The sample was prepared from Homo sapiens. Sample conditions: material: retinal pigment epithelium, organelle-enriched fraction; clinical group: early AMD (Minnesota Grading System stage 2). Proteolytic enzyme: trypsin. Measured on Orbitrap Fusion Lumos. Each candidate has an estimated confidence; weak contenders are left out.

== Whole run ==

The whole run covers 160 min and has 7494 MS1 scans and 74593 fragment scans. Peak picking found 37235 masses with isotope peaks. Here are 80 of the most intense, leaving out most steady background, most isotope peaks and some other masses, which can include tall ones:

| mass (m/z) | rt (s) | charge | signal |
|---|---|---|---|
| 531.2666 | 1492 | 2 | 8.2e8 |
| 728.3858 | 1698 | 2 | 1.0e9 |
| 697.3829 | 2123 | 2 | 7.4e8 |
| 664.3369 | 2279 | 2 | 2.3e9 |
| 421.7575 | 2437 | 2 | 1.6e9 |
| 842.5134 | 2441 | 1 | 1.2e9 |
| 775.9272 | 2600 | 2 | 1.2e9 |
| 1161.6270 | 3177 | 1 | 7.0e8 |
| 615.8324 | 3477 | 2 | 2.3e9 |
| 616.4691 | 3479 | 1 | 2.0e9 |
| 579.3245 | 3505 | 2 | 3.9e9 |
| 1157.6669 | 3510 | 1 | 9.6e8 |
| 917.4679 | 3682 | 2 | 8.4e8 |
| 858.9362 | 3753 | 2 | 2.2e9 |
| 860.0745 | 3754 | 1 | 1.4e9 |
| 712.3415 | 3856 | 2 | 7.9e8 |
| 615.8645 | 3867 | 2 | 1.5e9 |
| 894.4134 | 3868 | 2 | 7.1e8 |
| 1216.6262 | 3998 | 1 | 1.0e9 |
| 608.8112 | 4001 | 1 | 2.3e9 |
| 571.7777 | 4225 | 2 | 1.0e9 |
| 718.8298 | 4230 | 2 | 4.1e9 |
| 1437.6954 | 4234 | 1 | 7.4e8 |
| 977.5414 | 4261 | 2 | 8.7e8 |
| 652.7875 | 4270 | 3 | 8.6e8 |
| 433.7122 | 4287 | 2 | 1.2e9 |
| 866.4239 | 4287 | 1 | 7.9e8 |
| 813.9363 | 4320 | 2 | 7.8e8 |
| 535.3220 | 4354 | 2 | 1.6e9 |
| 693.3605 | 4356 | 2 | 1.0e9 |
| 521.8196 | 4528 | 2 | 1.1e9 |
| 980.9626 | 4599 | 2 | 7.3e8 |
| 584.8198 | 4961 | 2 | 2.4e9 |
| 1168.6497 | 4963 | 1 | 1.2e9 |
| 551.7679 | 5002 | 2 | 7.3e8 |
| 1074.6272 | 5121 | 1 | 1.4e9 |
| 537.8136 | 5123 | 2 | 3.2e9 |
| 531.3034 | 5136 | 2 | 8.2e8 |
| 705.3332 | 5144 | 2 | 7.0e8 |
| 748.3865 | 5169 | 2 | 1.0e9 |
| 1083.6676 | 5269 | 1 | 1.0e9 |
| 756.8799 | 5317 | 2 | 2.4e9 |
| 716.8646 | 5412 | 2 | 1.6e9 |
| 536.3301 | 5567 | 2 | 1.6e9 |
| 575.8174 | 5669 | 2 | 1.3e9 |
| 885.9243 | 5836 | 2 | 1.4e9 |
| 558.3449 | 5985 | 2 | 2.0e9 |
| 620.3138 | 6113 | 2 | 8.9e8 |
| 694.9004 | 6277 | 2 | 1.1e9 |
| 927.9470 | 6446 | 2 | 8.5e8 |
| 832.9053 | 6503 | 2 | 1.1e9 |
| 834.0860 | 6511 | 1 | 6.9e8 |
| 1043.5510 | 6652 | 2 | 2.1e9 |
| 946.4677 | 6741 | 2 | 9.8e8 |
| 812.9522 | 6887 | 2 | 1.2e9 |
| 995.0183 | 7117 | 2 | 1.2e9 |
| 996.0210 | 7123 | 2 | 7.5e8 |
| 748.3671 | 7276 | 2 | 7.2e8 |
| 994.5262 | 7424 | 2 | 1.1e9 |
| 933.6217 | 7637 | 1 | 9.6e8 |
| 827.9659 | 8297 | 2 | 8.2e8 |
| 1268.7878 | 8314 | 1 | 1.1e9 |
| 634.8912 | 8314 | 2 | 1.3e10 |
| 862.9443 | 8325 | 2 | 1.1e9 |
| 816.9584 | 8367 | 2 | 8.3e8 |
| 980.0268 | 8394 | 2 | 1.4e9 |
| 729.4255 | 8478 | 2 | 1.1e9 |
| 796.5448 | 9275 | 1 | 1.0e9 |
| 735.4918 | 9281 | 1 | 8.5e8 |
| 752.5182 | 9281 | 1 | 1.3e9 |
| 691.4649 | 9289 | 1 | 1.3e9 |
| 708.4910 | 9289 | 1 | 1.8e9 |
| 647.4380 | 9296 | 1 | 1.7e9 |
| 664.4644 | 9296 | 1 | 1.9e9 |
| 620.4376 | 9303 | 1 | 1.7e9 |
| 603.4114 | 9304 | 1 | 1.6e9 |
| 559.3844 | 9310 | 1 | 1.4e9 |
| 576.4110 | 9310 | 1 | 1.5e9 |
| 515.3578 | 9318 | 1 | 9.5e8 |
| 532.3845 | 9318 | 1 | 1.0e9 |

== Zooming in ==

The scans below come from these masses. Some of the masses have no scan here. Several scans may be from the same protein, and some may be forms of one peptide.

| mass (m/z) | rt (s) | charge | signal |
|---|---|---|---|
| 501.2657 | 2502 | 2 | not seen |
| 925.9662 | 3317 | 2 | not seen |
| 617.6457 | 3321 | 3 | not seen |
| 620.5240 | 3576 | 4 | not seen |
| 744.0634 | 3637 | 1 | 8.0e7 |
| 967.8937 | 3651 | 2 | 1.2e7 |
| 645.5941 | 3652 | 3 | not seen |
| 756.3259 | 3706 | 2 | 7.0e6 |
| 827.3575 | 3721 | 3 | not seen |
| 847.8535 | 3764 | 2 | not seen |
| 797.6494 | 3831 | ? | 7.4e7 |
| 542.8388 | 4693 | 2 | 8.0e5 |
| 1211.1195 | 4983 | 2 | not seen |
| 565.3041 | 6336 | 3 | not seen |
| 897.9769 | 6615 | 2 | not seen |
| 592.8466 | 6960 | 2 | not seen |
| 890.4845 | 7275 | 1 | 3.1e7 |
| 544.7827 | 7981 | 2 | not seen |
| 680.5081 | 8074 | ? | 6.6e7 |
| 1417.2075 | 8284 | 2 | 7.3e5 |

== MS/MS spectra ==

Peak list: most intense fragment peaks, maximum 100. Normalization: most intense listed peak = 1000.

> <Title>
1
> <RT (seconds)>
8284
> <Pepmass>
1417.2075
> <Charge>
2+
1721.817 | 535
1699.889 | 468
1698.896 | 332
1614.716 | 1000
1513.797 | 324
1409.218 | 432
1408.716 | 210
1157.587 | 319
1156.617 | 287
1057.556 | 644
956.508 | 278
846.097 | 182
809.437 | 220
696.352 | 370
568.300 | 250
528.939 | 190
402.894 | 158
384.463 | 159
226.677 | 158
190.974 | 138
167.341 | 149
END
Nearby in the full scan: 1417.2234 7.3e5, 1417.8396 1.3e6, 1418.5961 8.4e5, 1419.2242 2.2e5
Ion assignments: y4 = 568.300, y5 = 696.352, y6 = 809.437, y7 = 956.508, y8 = 1057.556, y9 = 1156.617, y14 = 1698.896, y21++ = 1157.587, p-NH3++ = 1408.716, p-NH3++ 13C = 1409.218, y14 13C = 1699.889
Call: TFAEAAGSGETLSVDQLVTFLQHQQR
How sure: 90%

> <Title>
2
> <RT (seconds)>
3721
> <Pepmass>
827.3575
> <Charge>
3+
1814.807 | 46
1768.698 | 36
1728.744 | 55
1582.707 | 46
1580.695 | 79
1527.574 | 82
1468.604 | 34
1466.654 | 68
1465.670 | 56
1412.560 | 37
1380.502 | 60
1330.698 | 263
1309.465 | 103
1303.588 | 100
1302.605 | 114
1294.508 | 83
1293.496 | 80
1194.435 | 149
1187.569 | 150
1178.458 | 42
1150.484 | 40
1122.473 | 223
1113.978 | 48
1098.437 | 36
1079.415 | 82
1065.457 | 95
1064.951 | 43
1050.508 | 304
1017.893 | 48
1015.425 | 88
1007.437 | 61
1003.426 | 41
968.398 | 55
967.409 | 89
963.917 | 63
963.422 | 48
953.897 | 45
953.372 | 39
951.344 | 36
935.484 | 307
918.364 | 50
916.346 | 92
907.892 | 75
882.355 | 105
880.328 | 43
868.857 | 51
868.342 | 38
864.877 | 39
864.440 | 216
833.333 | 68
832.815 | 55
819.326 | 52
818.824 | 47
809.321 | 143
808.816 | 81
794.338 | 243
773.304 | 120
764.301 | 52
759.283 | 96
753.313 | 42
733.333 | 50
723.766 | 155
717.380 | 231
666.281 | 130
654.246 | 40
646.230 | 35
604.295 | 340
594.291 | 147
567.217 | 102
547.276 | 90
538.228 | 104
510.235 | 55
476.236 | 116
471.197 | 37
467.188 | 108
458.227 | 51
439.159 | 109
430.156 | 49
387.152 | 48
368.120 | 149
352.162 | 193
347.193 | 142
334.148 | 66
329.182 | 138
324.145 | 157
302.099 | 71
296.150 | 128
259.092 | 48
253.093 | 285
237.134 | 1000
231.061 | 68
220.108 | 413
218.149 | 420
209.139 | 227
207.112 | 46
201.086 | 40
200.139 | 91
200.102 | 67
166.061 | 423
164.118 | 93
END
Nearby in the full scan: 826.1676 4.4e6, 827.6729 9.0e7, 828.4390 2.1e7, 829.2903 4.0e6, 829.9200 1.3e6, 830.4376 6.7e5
Ion assignments: y2 = 218.149, y3 = 347.193, y4 = 476.236, y5 = 547.276, y6 = 604.295, y7 = 717.380, y8 = 864.440, y9 = 935.484, y10 = 1050.508, y11 = 1187.569, y11++ = 594.291, y12 = 1302.605, y13 = 1465.670, y13++ = 733.333, y14 = 1580.695, y16 = 1814.807, y16++ = 907.892, y18++ = 1007.437, y19++ = 1064.951, y20++ = 1122.473, y21+++ = 794.338, b2 = 237.134, b3 = 352.162, b4 = 467.188, b5 = 538.228, b6 = 666.281, b7 = 753.313, b9 = 1015.425, b10 = 1178.458, b11 = 1293.496, b13++ = 773.304, b14++ = 808.816, b15++ = 882.355, b17++ = 967.409, y2-H2O = 200.139, y3-H2O = 329.182, y4-H2O = 458.227, y17-NH3++ = 963.422, y20-NH3++ = 1113.978, b3-H2O = 334.148, b12-H2O = 1412.560, b13-H2O = 1527.574, b13-H2O++ = 764.301, a2 = 209.139, a5 = 510.235, a10 = 1150.484, int. AQ = 200.102, int. AE = 201.086, int. N(deam)D = 231.061, int. HN(deam) = 253.093, int. EE = 259.092, int. N(deam)DA = 302.099, int. HN(deam)D = 368.120, int. GAEE = 387.152, int. N(deam)DAQ = 430.156, int. HN(deam)DA = 439.159, int. HDAF = 471.197, b14++ 13C = 809.321, y17-NH3++ 13C = 963.917, y19++ 13C = 1065.457, b11 13C = 1294.508
Call: VHN(deam)DAQSFDYDHDAFLGAEEAK
How sure: 99%

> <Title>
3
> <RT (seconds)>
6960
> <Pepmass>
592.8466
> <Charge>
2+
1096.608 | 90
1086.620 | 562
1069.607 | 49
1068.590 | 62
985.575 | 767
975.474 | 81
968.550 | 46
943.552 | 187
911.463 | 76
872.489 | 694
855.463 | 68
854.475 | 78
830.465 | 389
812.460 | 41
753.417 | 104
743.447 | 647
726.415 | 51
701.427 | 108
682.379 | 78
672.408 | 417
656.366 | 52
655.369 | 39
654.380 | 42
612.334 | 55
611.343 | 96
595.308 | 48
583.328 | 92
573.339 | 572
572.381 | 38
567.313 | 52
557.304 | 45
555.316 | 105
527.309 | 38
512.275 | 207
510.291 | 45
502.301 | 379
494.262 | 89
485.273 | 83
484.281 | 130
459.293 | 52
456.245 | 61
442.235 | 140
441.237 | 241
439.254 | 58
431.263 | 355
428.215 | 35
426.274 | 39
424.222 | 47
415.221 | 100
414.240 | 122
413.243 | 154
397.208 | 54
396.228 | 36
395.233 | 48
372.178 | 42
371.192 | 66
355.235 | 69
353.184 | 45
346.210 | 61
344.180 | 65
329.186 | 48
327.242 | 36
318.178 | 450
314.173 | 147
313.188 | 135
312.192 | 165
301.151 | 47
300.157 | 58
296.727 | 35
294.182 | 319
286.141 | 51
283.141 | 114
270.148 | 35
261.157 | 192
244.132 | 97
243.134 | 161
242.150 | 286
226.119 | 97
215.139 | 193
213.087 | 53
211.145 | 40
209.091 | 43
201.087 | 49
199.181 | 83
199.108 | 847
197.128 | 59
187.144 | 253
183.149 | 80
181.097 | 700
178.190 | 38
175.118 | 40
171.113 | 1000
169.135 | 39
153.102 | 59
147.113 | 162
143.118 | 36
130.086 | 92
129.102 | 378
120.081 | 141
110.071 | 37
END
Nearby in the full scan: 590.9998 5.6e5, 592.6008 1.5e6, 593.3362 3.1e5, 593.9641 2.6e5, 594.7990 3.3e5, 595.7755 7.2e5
Ion assignments: y1 = 147.113, y3 = 346.210, y4 = 459.293, y5 = 572.381, y6 = 701.427, y7 = 830.465, y8 = 943.552, b3 = 242.150, b4 = 355.235, b5 = 484.281, b7 = 726.415, y1-H2O = 129.102, y1-NH3 = 130.086, y3-NH3 = 329.186, y7-H2O = 812.460, b6-H2O = 595.308, a4 = 327.242
Call: GALIEELLQAK
How sure: 90%

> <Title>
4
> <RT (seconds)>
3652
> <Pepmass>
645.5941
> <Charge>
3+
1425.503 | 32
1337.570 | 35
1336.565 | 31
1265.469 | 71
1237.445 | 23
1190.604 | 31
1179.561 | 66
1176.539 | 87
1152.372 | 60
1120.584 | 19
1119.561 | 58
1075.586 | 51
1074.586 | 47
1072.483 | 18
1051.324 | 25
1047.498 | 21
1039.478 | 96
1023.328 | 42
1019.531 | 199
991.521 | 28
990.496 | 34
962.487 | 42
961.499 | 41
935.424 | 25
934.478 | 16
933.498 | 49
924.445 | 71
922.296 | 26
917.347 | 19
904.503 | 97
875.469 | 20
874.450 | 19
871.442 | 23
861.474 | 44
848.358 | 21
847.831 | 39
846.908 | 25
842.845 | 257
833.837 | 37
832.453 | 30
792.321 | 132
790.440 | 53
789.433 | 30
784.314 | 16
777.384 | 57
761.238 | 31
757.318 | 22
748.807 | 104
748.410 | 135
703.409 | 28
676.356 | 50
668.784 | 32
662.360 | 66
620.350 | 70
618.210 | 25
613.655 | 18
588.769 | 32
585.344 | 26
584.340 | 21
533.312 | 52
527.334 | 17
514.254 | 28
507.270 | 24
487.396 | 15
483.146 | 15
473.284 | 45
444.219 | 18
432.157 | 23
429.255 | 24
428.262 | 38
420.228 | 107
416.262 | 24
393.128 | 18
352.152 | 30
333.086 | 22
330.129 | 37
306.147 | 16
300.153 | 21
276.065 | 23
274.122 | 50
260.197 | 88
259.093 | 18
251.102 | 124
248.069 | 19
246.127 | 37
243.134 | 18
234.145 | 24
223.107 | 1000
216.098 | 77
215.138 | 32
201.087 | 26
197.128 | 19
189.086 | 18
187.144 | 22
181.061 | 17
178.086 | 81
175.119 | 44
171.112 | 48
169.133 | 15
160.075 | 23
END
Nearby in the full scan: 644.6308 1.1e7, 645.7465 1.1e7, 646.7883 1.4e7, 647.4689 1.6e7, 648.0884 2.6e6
Ion assignments: y2 = 260.197, y3 = 420.228, y4 = 533.312, y5 = 662.360, y6 = 777.384, y7 = 924.445, y8 = 1039.478, y9 = 1176.539, y9++ = 588.769, y10 = 1336.565, y10++ = 668.784, y11++ = 748.807, y12++ = 792.321, y13++ = 842.845, b2 = 251.102, b3 = 352.152, y13-H2O++ = 833.837, a2 = 223.107, int. TS = 189.086, int. EL-CO = 215.138, int. EL = 243.134, int. LC(cam)-CO = 246.127, int. SC(cam) = 248.069, int. LC(cam) = 274.122, y10 13C = 1337.570
Call: SYTSC(cam)C(cam)HDFDELC(cam)LK
How sure: 99%

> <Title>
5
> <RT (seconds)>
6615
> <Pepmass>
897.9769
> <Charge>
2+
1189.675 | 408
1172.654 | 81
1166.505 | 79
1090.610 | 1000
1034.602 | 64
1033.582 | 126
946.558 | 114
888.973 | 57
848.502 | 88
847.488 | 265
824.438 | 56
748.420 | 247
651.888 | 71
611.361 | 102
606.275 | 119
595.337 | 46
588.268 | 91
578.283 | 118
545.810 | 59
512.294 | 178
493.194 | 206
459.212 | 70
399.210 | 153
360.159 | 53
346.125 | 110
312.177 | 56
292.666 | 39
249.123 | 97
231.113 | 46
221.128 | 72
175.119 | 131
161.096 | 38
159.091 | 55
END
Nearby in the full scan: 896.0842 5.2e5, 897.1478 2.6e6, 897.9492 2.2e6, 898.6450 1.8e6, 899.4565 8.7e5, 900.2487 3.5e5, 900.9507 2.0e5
Ion assignments: y1 = 175.119, y2 = 312.177, y3 = 399.210, y4 = 512.294, y5 = 611.361, y6 = 748.420, y7 = 847.488, y8 = 946.558, y9 = 1033.582, y10 = 1090.610, y10++ = 545.810, y11 = 1189.675, y11++ = 595.337, y12++ = 651.888, y15++ = 824.438, b2 = 249.123, b4 = 493.194, b5 = 606.275, y11-NH3 = 1172.654, b2-H2O = 231.113, b3-H2O = 360.159, b5-H2O = 588.268, a2 = 221.128, a5 = 578.283, p-H2O++ = 888.973, int. TED = 346.125
Call: FTEDLVGSVVHVLSHR
How sure: 99%

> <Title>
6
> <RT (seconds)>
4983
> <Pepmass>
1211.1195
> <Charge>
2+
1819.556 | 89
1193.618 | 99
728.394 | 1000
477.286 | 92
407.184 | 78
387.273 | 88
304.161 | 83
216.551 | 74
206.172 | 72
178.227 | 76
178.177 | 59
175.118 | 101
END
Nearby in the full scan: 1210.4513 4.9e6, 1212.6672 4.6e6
Ion assignments: y1 = 175.118, b7 = 728.394, y11-NH3 = 1193.618
Call: GNKSILDADPEAQALLEISGHSR
How sure: 60%
Runners-up: something else (confidence 40%)

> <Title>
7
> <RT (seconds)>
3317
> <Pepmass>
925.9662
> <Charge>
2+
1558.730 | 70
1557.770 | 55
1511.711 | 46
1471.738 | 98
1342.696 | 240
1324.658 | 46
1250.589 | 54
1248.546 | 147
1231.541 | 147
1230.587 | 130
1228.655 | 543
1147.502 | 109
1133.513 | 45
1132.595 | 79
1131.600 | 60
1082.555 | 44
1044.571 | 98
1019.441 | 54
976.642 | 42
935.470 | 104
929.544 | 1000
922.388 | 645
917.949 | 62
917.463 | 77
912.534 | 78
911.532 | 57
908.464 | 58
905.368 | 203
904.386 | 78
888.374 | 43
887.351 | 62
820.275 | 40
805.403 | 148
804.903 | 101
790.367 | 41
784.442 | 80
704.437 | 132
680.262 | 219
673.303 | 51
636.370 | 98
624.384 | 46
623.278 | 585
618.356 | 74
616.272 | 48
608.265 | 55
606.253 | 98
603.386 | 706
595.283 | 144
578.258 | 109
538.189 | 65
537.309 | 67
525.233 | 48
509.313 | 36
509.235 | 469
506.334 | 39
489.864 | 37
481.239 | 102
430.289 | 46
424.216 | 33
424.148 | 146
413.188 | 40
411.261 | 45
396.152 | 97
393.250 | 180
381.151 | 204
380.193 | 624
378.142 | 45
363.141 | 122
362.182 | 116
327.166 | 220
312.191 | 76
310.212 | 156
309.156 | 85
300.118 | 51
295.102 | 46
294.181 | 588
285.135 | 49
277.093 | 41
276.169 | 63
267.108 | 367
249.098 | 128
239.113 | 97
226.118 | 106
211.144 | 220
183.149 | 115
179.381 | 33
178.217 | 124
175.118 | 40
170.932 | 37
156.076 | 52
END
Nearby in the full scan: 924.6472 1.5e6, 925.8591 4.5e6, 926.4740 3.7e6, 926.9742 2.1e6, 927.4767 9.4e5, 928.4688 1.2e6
Ion assignments: y2 = 294.181, y3 = 393.250, y4 = 506.334, y5 = 603.386, y6 = 704.437, y8 = 929.544, y9 = 1044.571, y10 = 1131.600, y11 = 1228.655, y12 = 1342.696, y13 = 1471.738, y14++ = 804.903, b3 = 380.193, b4 = 509.235, b5 = 623.278, b8 = 922.388, b9 = 1019.441, b10 = 1147.502, b11 = 1248.546, b12++ = 673.303, y2-H2O = 276.169, y8-H2O = 911.532, b3-H2O = 362.182, b5-NH3 = 606.253, b8-H2O = 904.386, b8-NH3 = 905.368, a4 = 481.239, a5 = 595.283, int. PL-CO = 183.149, int. PL = 211.144, int. PQ = 226.118, int. EH-CO = 239.113, int. EH-H2O = 249.098, int. EH = 267.108, int. PSD = 300.118, int. PQT-H2O = 309.156, int. PLV = 310.212, int. TPL = 312.191, int. PQT = 327.166, int. HEN-H2O = 363.141, int. EHE-H2O = 378.142, int. HEN = 381.151, int. EHE = 396.152, int. TPLV = 411.261, int. PQTP = 424.216, int. PSDPQ = 525.233, int. PQTPLV = 636.370, y14++ 13C = 805.403, y10 13C = 1132.595
Call: LEHENPSDPQTPLVFK
How sure: 99%

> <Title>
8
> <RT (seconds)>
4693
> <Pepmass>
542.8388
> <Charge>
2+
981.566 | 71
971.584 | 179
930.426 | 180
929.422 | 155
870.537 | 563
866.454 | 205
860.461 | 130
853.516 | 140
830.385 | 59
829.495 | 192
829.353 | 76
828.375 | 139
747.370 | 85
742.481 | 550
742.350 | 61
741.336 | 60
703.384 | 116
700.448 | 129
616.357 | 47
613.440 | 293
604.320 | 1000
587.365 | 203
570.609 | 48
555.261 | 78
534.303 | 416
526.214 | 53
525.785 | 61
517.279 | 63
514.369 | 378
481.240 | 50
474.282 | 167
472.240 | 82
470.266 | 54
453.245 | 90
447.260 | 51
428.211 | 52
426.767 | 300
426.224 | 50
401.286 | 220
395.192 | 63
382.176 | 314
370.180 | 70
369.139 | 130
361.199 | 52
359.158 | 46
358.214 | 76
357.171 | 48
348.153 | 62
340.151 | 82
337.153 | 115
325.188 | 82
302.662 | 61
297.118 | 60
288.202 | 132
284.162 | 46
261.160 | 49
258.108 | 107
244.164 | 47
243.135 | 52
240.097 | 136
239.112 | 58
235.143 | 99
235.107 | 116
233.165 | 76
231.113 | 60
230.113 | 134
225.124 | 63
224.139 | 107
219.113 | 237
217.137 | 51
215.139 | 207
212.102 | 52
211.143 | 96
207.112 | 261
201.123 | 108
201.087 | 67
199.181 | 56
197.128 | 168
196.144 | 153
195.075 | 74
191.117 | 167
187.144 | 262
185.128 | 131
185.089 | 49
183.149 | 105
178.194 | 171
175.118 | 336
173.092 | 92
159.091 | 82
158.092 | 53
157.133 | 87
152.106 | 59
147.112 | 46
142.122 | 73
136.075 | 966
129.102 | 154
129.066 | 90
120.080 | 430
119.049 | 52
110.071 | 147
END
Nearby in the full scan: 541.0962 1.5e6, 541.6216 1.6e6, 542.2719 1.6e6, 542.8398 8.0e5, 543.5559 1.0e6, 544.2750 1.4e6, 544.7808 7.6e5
Ion assignments: y1 = 175.118, y2 = 288.202, y3 = 401.286, y4 = 514.369, y5 = 613.440, y6 = 742.481, y7 = 870.537, y8 = 971.584, b2 = 215.139, b4 = 472.240, y1-NH3 = 158.092, y7-NH3 = 853.516, y7-H2O++ = 426.767, b2-H2O = 197.128, b3-H2O = 325.188, a2 = 187.144, int. TQE = 359.158
Call: LTQEVLLLR
How sure: 99%
Looks chimeric with: YAAEFLTSWENHR (3+, m/z 541.92): b2 = 235.107, y4 = 555.261, y5 = 741.336, y6 = 828.375, y7 = 929.422

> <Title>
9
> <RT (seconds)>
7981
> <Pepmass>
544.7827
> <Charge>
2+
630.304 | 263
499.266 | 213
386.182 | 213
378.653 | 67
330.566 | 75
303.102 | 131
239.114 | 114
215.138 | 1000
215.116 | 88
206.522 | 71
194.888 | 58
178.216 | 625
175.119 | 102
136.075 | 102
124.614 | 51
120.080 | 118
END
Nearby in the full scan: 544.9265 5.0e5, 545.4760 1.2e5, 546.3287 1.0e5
Ion assignments: y2 = 215.138, b2 = 239.114, b3 = 386.182, b4 = 499.266, b5 = 630.304, imm F = 120.080
Call: THFLMPFPV
How sure: 99%

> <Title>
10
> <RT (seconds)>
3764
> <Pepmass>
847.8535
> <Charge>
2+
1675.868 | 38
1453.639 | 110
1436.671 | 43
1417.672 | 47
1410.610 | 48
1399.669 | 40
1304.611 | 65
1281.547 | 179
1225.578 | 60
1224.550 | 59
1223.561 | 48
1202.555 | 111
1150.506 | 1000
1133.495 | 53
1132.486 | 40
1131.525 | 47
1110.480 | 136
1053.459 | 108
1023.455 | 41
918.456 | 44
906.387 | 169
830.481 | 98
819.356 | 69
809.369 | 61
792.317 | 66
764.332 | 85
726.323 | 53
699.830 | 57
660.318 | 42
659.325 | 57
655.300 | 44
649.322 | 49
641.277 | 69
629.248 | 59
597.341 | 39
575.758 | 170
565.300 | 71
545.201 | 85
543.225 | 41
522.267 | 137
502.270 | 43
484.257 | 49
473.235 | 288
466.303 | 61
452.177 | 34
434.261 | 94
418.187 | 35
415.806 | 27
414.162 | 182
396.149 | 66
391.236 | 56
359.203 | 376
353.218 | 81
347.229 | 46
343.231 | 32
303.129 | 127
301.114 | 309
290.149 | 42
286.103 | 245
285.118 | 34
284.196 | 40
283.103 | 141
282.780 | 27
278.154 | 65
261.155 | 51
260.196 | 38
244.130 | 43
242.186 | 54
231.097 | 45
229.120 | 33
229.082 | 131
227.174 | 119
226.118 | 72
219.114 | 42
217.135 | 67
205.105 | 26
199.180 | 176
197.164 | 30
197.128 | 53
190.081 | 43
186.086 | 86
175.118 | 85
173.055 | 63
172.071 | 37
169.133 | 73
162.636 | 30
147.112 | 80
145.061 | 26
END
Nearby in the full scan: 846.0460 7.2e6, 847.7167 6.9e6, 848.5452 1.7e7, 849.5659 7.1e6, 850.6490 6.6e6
Ion assignments: y1 = 175.118, y3 = 359.203, y4 = 522.267, y5 = 659.325, y6 = 819.356, y7 = 906.387, y8 = 1053.459, y9 = 1150.506, y9++ = 575.758, y10 = 1281.547, y10++ = 641.277, b2 = 229.082, b3 = 286.103, b4 = 414.162, b5 = 545.201, b4-H2O = 396.149, int. DG-CO = 145.061, int. DG = 173.055, int. GQ = 186.086, int. DGQ = 301.114, int. PFSC(cam)H = 629.248, int. PFSC(cam)HY = 792.317
Call: (ac)-ADGQMPFSC(cam)HYPSR
How sure: 99%

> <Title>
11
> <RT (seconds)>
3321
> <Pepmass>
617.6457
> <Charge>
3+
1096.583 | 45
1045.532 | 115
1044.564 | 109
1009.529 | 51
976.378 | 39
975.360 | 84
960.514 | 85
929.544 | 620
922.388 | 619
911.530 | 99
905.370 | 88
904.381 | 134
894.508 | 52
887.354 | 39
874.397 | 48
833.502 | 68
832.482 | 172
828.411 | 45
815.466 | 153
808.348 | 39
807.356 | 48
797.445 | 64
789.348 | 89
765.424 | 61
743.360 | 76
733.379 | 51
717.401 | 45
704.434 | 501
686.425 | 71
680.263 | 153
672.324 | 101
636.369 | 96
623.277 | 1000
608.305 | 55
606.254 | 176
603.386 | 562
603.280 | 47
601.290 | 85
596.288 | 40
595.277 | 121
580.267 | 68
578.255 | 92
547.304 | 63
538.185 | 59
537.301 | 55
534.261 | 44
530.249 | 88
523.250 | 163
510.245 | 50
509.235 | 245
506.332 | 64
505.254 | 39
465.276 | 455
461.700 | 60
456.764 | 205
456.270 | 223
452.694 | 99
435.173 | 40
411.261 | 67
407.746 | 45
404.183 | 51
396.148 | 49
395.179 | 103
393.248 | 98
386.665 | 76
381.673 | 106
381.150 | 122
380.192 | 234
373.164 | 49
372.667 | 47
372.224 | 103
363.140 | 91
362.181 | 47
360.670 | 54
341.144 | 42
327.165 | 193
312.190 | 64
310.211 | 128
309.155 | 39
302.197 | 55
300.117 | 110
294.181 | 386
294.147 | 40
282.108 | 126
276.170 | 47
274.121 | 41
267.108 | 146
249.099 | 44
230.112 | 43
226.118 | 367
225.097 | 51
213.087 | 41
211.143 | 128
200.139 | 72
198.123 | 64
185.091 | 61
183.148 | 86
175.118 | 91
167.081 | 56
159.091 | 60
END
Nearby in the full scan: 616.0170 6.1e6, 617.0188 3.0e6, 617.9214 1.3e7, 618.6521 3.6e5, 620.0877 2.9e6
The same neutral mass as scan 7, at another charge and at about the same time. Recurring here: that scan's b8, y2, y3, y4, y5, y6, y8 and y9.
Ion assignments: y2 = 294.181, y3 = 393.248, y4 = 506.332, y5 = 603.386, y5++ = 302.197, y6 = 704.434, y8 = 929.544, y8++ = 465.276, y9 = 1044.564, b3 = 380.192, b4 = 509.235, b5 = 623.277, b6++ = 360.670, b7 = 807.356, b7++ = 404.183, b8 = 922.388, b8++ = 461.700, y2-H2O = 276.170, y6-H2O = 686.425, y7-NH3 = 815.466, y7-H2O++ = 407.746, y8-H2O = 911.530, y8-H2O++ = 456.270, y8-NH3++ = 456.764, b3-H2O = 362.181, b5-NH3 = 606.254, b7-H2O = 789.348, b7-H2O++ = 395.179, b8-H2O = 904.381, b8-NH3 = 905.370, b8-H2O++ = 452.694, int. PS-H2O = 167.081, int. PL-CO = 183.148, int. PS = 185.091, int. PQ-CO = 198.123, int. PL = 211.143, int. DP = 213.087, int. PQ = 226.118, int. QT = 230.112, int. EH-H2O = 249.099, int. EH = 267.108, int. PSD-H2O = 282.108, int. PSD = 300.117, int. PQT-H2O = 309.155, int. PLV = 310.211, int. TPL = 312.190, int. PQT = 327.165, int. ENP = 341.144, int. HEN-H2O = 363.140, int. HEN = 381.150, int. EHE = 396.148, int. TPLV = 411.261, int. PQTPL = 537.301, int. PQTPLV = 636.369
Call: LEHENPSDPQTPLVFK
How sure: 99%

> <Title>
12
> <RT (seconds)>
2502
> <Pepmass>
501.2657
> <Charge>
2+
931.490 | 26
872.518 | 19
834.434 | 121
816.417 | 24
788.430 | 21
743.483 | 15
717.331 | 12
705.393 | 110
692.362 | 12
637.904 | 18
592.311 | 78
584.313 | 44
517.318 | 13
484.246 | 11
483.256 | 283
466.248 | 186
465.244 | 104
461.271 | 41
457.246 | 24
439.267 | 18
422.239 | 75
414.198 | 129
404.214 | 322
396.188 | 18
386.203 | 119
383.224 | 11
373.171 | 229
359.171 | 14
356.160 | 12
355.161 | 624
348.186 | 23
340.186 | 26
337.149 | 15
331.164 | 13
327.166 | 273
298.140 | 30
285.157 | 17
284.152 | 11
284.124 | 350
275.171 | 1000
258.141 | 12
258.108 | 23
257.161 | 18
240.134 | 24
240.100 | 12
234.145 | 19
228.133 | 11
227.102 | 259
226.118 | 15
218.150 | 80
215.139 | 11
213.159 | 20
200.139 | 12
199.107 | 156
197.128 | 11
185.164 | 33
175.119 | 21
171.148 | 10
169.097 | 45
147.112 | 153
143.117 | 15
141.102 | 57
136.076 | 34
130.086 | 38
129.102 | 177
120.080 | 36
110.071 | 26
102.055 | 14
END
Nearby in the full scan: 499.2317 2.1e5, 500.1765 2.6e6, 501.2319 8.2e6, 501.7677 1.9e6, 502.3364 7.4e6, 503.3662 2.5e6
Ion assignments: y1 = 147.112, y2 = 218.150, b2 = 258.108, b3 = 355.161, b4 = 483.256, y1-H2O = 129.102, y1-NH3 = 130.086, y2-H2O = 200.139, b2-H2O = 240.100, b3-H2O = 337.149, b4-H2O = 465.244, a1 = 102.055, a3 = 327.166, int. ATEA = 373.171
Call: EQPKATEAK
How sure: 35%
Runners-up: something else (confidence 65%)

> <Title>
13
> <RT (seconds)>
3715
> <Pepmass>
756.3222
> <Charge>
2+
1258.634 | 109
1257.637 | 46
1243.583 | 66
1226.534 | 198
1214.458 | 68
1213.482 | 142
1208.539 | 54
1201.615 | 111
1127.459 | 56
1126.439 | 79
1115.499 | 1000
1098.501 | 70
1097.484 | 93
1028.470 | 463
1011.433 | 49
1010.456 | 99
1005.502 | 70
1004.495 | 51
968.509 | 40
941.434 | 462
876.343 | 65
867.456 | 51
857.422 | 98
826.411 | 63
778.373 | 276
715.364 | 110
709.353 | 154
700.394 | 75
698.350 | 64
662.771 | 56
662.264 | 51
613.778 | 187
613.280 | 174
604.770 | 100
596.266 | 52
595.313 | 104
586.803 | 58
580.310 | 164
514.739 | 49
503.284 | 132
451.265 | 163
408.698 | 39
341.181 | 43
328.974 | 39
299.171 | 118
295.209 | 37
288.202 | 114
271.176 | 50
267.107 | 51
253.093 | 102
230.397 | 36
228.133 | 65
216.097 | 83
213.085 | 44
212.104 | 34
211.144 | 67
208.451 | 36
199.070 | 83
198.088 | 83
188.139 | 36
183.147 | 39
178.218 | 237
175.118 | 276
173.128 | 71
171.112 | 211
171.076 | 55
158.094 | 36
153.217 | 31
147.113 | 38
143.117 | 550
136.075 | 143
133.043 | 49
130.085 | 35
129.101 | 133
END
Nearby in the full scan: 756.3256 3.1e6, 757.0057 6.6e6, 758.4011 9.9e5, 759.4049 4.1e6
Ion assignments: y1 = 175.118, y2 = 288.202, y3 = 451.265, y4 = 580.310, y5 = 709.353, y6 = 876.343, y8 = 1126.439, y9 = 1213.482, b2 = 171.112, b3 = 299.171, y1-NH3 = 158.094, y6-H3PO4 = 778.373, y7-H3PO4 = 941.434, y8-H3PO4 = 1028.470, y8-H3PO4++ = 514.739, y9-H3PO4 = 1115.499, y10-H2O++ = 662.264, a2 = 143.117, a3 = 271.176, int. QS-H2O = 198.088, int. QS = 216.097, imm Y = 136.075, y10-H2O++ 13C = 662.771
Call: GLQSSYS(ph)EEYLR
How sure: 99%

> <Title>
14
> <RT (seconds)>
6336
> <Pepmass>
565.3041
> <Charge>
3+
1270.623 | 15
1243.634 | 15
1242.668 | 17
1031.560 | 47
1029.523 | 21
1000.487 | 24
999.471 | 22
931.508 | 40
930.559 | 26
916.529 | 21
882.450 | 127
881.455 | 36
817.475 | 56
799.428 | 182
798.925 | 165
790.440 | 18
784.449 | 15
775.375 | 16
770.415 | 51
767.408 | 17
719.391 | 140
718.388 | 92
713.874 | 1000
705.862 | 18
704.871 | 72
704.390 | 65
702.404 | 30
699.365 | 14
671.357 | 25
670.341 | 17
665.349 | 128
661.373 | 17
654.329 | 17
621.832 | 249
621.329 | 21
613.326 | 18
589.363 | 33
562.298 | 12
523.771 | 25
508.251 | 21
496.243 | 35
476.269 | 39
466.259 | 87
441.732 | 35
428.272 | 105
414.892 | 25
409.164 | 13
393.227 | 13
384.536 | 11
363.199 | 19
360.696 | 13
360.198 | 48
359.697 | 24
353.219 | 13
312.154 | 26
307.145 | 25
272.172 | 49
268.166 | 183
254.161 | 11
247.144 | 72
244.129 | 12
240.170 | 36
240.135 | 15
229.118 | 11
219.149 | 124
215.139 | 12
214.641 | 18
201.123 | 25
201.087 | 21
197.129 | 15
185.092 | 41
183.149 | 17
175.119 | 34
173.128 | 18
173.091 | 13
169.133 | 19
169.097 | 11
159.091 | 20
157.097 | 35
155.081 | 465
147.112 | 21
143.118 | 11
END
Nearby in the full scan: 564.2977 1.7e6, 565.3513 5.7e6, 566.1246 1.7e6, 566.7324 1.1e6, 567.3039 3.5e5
Ion assignments: y1 = 175.119, y2 = 272.172, y3 = 428.272, y3++ = 214.641, y6 = 671.357, y7 = 784.449, y8 = 931.508, y8++ = 466.259, y9++ = 523.771, y11 = 1242.668, y11++ = 621.832, y12++ = 665.349, y13++ = 713.874, y14++ = 770.415, y15++ = 798.925, b2 = 155.081, b3 = 268.166, y2-H2O = 254.161, y6-NH3 = 654.329, y7-NH3 = 767.408, y13-H2O++ = 704.871, a3 = 240.170, int. PS-CO = 157.097, int. PV-CO = 169.133, int. PS = 185.092, int. PV = 197.129, int. PVD = 312.154, int. PSPVD = 496.243, y15++ 13C = 799.428
Call: PGLPSPVDFLAGDRPR
How sure: 99%

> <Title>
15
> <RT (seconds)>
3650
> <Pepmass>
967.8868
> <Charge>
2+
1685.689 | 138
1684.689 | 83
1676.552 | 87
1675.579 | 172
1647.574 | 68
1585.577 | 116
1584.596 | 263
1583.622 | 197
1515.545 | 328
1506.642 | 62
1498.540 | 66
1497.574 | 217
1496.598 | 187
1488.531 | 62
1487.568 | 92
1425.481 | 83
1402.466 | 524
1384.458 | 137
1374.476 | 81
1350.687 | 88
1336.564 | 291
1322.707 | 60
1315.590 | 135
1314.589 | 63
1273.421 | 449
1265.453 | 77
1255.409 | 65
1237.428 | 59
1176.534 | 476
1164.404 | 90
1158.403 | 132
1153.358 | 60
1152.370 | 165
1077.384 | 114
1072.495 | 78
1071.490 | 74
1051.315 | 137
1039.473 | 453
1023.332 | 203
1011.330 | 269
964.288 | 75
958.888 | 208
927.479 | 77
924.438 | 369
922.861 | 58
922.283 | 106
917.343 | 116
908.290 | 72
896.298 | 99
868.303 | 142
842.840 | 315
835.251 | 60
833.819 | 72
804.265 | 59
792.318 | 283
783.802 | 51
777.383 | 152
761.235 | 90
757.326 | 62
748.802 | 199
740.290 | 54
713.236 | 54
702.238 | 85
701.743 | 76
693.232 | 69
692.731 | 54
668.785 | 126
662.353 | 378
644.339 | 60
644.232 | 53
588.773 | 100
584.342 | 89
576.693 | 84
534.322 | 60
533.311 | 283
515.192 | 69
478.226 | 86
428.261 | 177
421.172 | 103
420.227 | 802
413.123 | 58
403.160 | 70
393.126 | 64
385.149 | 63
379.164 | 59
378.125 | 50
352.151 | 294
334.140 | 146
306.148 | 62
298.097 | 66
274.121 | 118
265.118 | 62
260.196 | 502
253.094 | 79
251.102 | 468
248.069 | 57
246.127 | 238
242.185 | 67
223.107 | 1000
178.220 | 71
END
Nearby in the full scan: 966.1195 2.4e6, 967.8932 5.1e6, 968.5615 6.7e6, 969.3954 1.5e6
Same neutral mass as scan 4, in a different charge state and at about the same time. Recurring here: that scan's y8, y9, y9++, y10, y10++, y11++, y12++ and y13++.
Ion assignments: y2 = 260.196, y3 = 420.227, y4 = 533.311, y5 = 662.353, y6 = 777.383, y7 = 924.438, y8 = 1039.473, y9 = 1176.534, y9++ = 588.773, y10 = 1336.564, y10++ = 668.785, y11 = 1496.598, y11++ = 748.802, y12 = 1583.622, y12++ = 792.318, y13 = 1684.689, y13++ = 842.840, b2 = 251.102, b3 = 352.151, b7 = 896.298, b8 = 1011.330, b9 = 1158.403, b10 = 1273.421, b11 = 1402.466, b11++ = 701.743, b12 = 1515.545, b13 = 1675.579, y2-H2O = 242.185, y5-H2O = 644.339, y11-NH3++ = 740.290, y12-NH3++ = 783.802, b3-H2O = 334.140, b4-H2O = 421.172, b10-H2O = 1255.409, b11-H2O = 1384.458, b11-H2O++ = 692.731, a2 = 223.107, a7 = 868.303, a11 = 1374.476, p-H2O++ = 958.888, int. LC(cam)-CO = 246.127, int. SC(cam) = 248.069, int. HD = 253.094, int. YT = 265.118, int. LC(cam) = 274.121, int. C(cam)H = 298.097, int. C(cam)HD = 413.123, int. HDFD = 515.192, b11-H2O++ 13C = 693.232, b11++ 13C = 702.238, y13 13C = 1685.689
Call: SYTSC(cam)C(cam)HDFDELC(cam)LK
How sure: 99%

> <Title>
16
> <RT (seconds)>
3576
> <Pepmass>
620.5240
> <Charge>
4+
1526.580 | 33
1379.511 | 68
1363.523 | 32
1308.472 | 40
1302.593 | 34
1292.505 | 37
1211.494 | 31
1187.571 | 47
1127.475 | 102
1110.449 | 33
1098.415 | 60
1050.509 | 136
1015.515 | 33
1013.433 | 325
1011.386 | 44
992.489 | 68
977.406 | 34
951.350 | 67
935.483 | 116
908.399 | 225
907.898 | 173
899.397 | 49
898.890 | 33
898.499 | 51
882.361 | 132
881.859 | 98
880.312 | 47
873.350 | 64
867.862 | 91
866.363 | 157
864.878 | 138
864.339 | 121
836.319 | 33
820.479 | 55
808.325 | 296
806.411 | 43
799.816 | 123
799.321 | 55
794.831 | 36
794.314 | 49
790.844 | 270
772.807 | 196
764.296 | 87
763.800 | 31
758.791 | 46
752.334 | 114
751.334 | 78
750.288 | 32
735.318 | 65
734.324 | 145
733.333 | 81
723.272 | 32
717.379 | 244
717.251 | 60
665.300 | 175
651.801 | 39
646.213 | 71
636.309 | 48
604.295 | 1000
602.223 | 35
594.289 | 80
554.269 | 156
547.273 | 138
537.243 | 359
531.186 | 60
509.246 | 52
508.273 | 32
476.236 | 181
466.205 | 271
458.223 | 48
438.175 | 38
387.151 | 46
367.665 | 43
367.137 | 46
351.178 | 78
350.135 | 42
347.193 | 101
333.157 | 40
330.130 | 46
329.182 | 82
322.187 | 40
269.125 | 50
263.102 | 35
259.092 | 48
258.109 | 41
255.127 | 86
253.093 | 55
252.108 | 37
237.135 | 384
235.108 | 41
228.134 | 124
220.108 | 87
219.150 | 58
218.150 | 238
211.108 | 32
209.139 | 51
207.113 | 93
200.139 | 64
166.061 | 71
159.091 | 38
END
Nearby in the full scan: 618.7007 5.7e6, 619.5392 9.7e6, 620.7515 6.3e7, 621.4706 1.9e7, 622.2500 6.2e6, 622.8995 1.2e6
Against scan 2, this peptide measures about 0.98 Da lighter. Shared peaks include that scan's y7, y9, y10, y11, y11++, y12, y13++ and y16++. Moved by the same mass: that scan's b3 to 351.178, b4 to 466.205, b5 to 537.243, b6 to 665.300, b7 to 752.334.
Ion assignments: y2 = 218.150, y3 = 347.193, y4 = 476.236, y5 = 547.273, y6 = 604.295, y7 = 717.379, y9 = 935.483, y10 = 1050.509, y11 = 1187.571, y11++ = 594.289, y12 = 1302.593, y12++ = 651.801, y13++ = 733.333, y14++ = 790.844, y16++ = 907.898, b2 = 237.135, b3 = 351.178, b4 = 466.205, b5 = 537.243, b5++ = 269.125, b6 = 665.300, b6++ = 333.157, b7 = 752.334, b8 = 899.397, b13++ = 772.807, b14++ = 808.325, b15++ = 881.859, y2-H2O = 200.139, y3-H2O = 329.182, y4-H2O = 458.223, y16-H2O++ = 898.890, b7-H2O = 734.324, b7-H2O++ = 367.665, b13-H2O++ = 763.800, b13-NH3++ = 764.296, b14-H2O++ = 799.321, b14-NH3++ = 799.816, b15-NH3++ = 873.350, a2 = 209.139, a5 = 509.246, int. SF-CO = 207.113, int. SF = 235.108, int. HN = 252.108, int. DH = 253.093, int. GAE = 258.109, int. EE = 259.092, int. FD = 263.102, int. AEE = 330.130, int. SFD = 350.135, int. HND = 367.137, int. GAEE = 387.151, int. HNDA = 438.175, int. DYDH = 531.186, b15++ 13C = 882.361, y16++ 13C = 908.399
Call: VHNDAQSFDYDHDAFLGAEEAK
How sure: 99%

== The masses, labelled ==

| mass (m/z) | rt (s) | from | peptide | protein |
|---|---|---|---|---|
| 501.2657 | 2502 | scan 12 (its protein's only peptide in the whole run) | EQPKATEAK (only a guess) | NAP1L3, if the peptide is right (rests on one peptide) |
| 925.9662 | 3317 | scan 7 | LEHENPSDPQTPLVFK | PITRM1 |
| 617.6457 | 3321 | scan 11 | LEHENPSDPQTPLVFK | PITRM1 |
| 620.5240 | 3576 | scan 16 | VHNDAQSFDYDHDAFLGAEEAK | CALU |
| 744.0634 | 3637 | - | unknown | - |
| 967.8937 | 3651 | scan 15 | SYTSC(cam)C(cam)HDFDELC(cam)LK | ENPP2 |
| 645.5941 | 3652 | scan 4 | SYTSC(cam)C(cam)HDFDELC(cam)LK | ENPP2 |
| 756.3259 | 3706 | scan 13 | GLQSSYS(ph)EEYLR | STRA6 |
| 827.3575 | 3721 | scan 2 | VHN(deam)DAQSFDYDHDAFLGAEEAK | CALU |
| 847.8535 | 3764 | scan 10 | (ac)-ADGQMPFSC(cam)HYPSR | HSPB8 |
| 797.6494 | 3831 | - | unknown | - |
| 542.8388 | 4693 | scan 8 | LTQEVLLLR | PDE4DIP |
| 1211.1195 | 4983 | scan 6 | GNKSILDADPEAQALLEISGHSR (uncertain) | MEAK7, if the peptide is right |
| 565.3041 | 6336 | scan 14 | PGLPSPVDFLAGDRPR | STRA6 |
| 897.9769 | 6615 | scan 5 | FTEDLVGSVVHVLSHR | MEAK7 |
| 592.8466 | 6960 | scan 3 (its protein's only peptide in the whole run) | GALIEELLQAK | CGNL1 (rests on one peptide) |
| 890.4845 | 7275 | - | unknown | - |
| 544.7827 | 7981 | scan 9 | THFLMPFPV | PITRM1 |
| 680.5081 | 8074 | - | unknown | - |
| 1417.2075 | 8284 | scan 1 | TFAEAAGSGETLSVDQLVTFLQHQQR | PLCD1 |

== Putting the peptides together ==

- Scans 7, 9 and 11: 2 peptides of Presequence protease, mitochondrial (PITRM1, Q5JRX3). These scans cover residues 184-199 and 855-863 of its 1037 residues.
- Scans 13 and 14: 2 peptides of Receptor for retinol uptake STRA6 (STRA6, Q9BX79). These scans cover residues 85-100 and 241-252 of its 667 residues.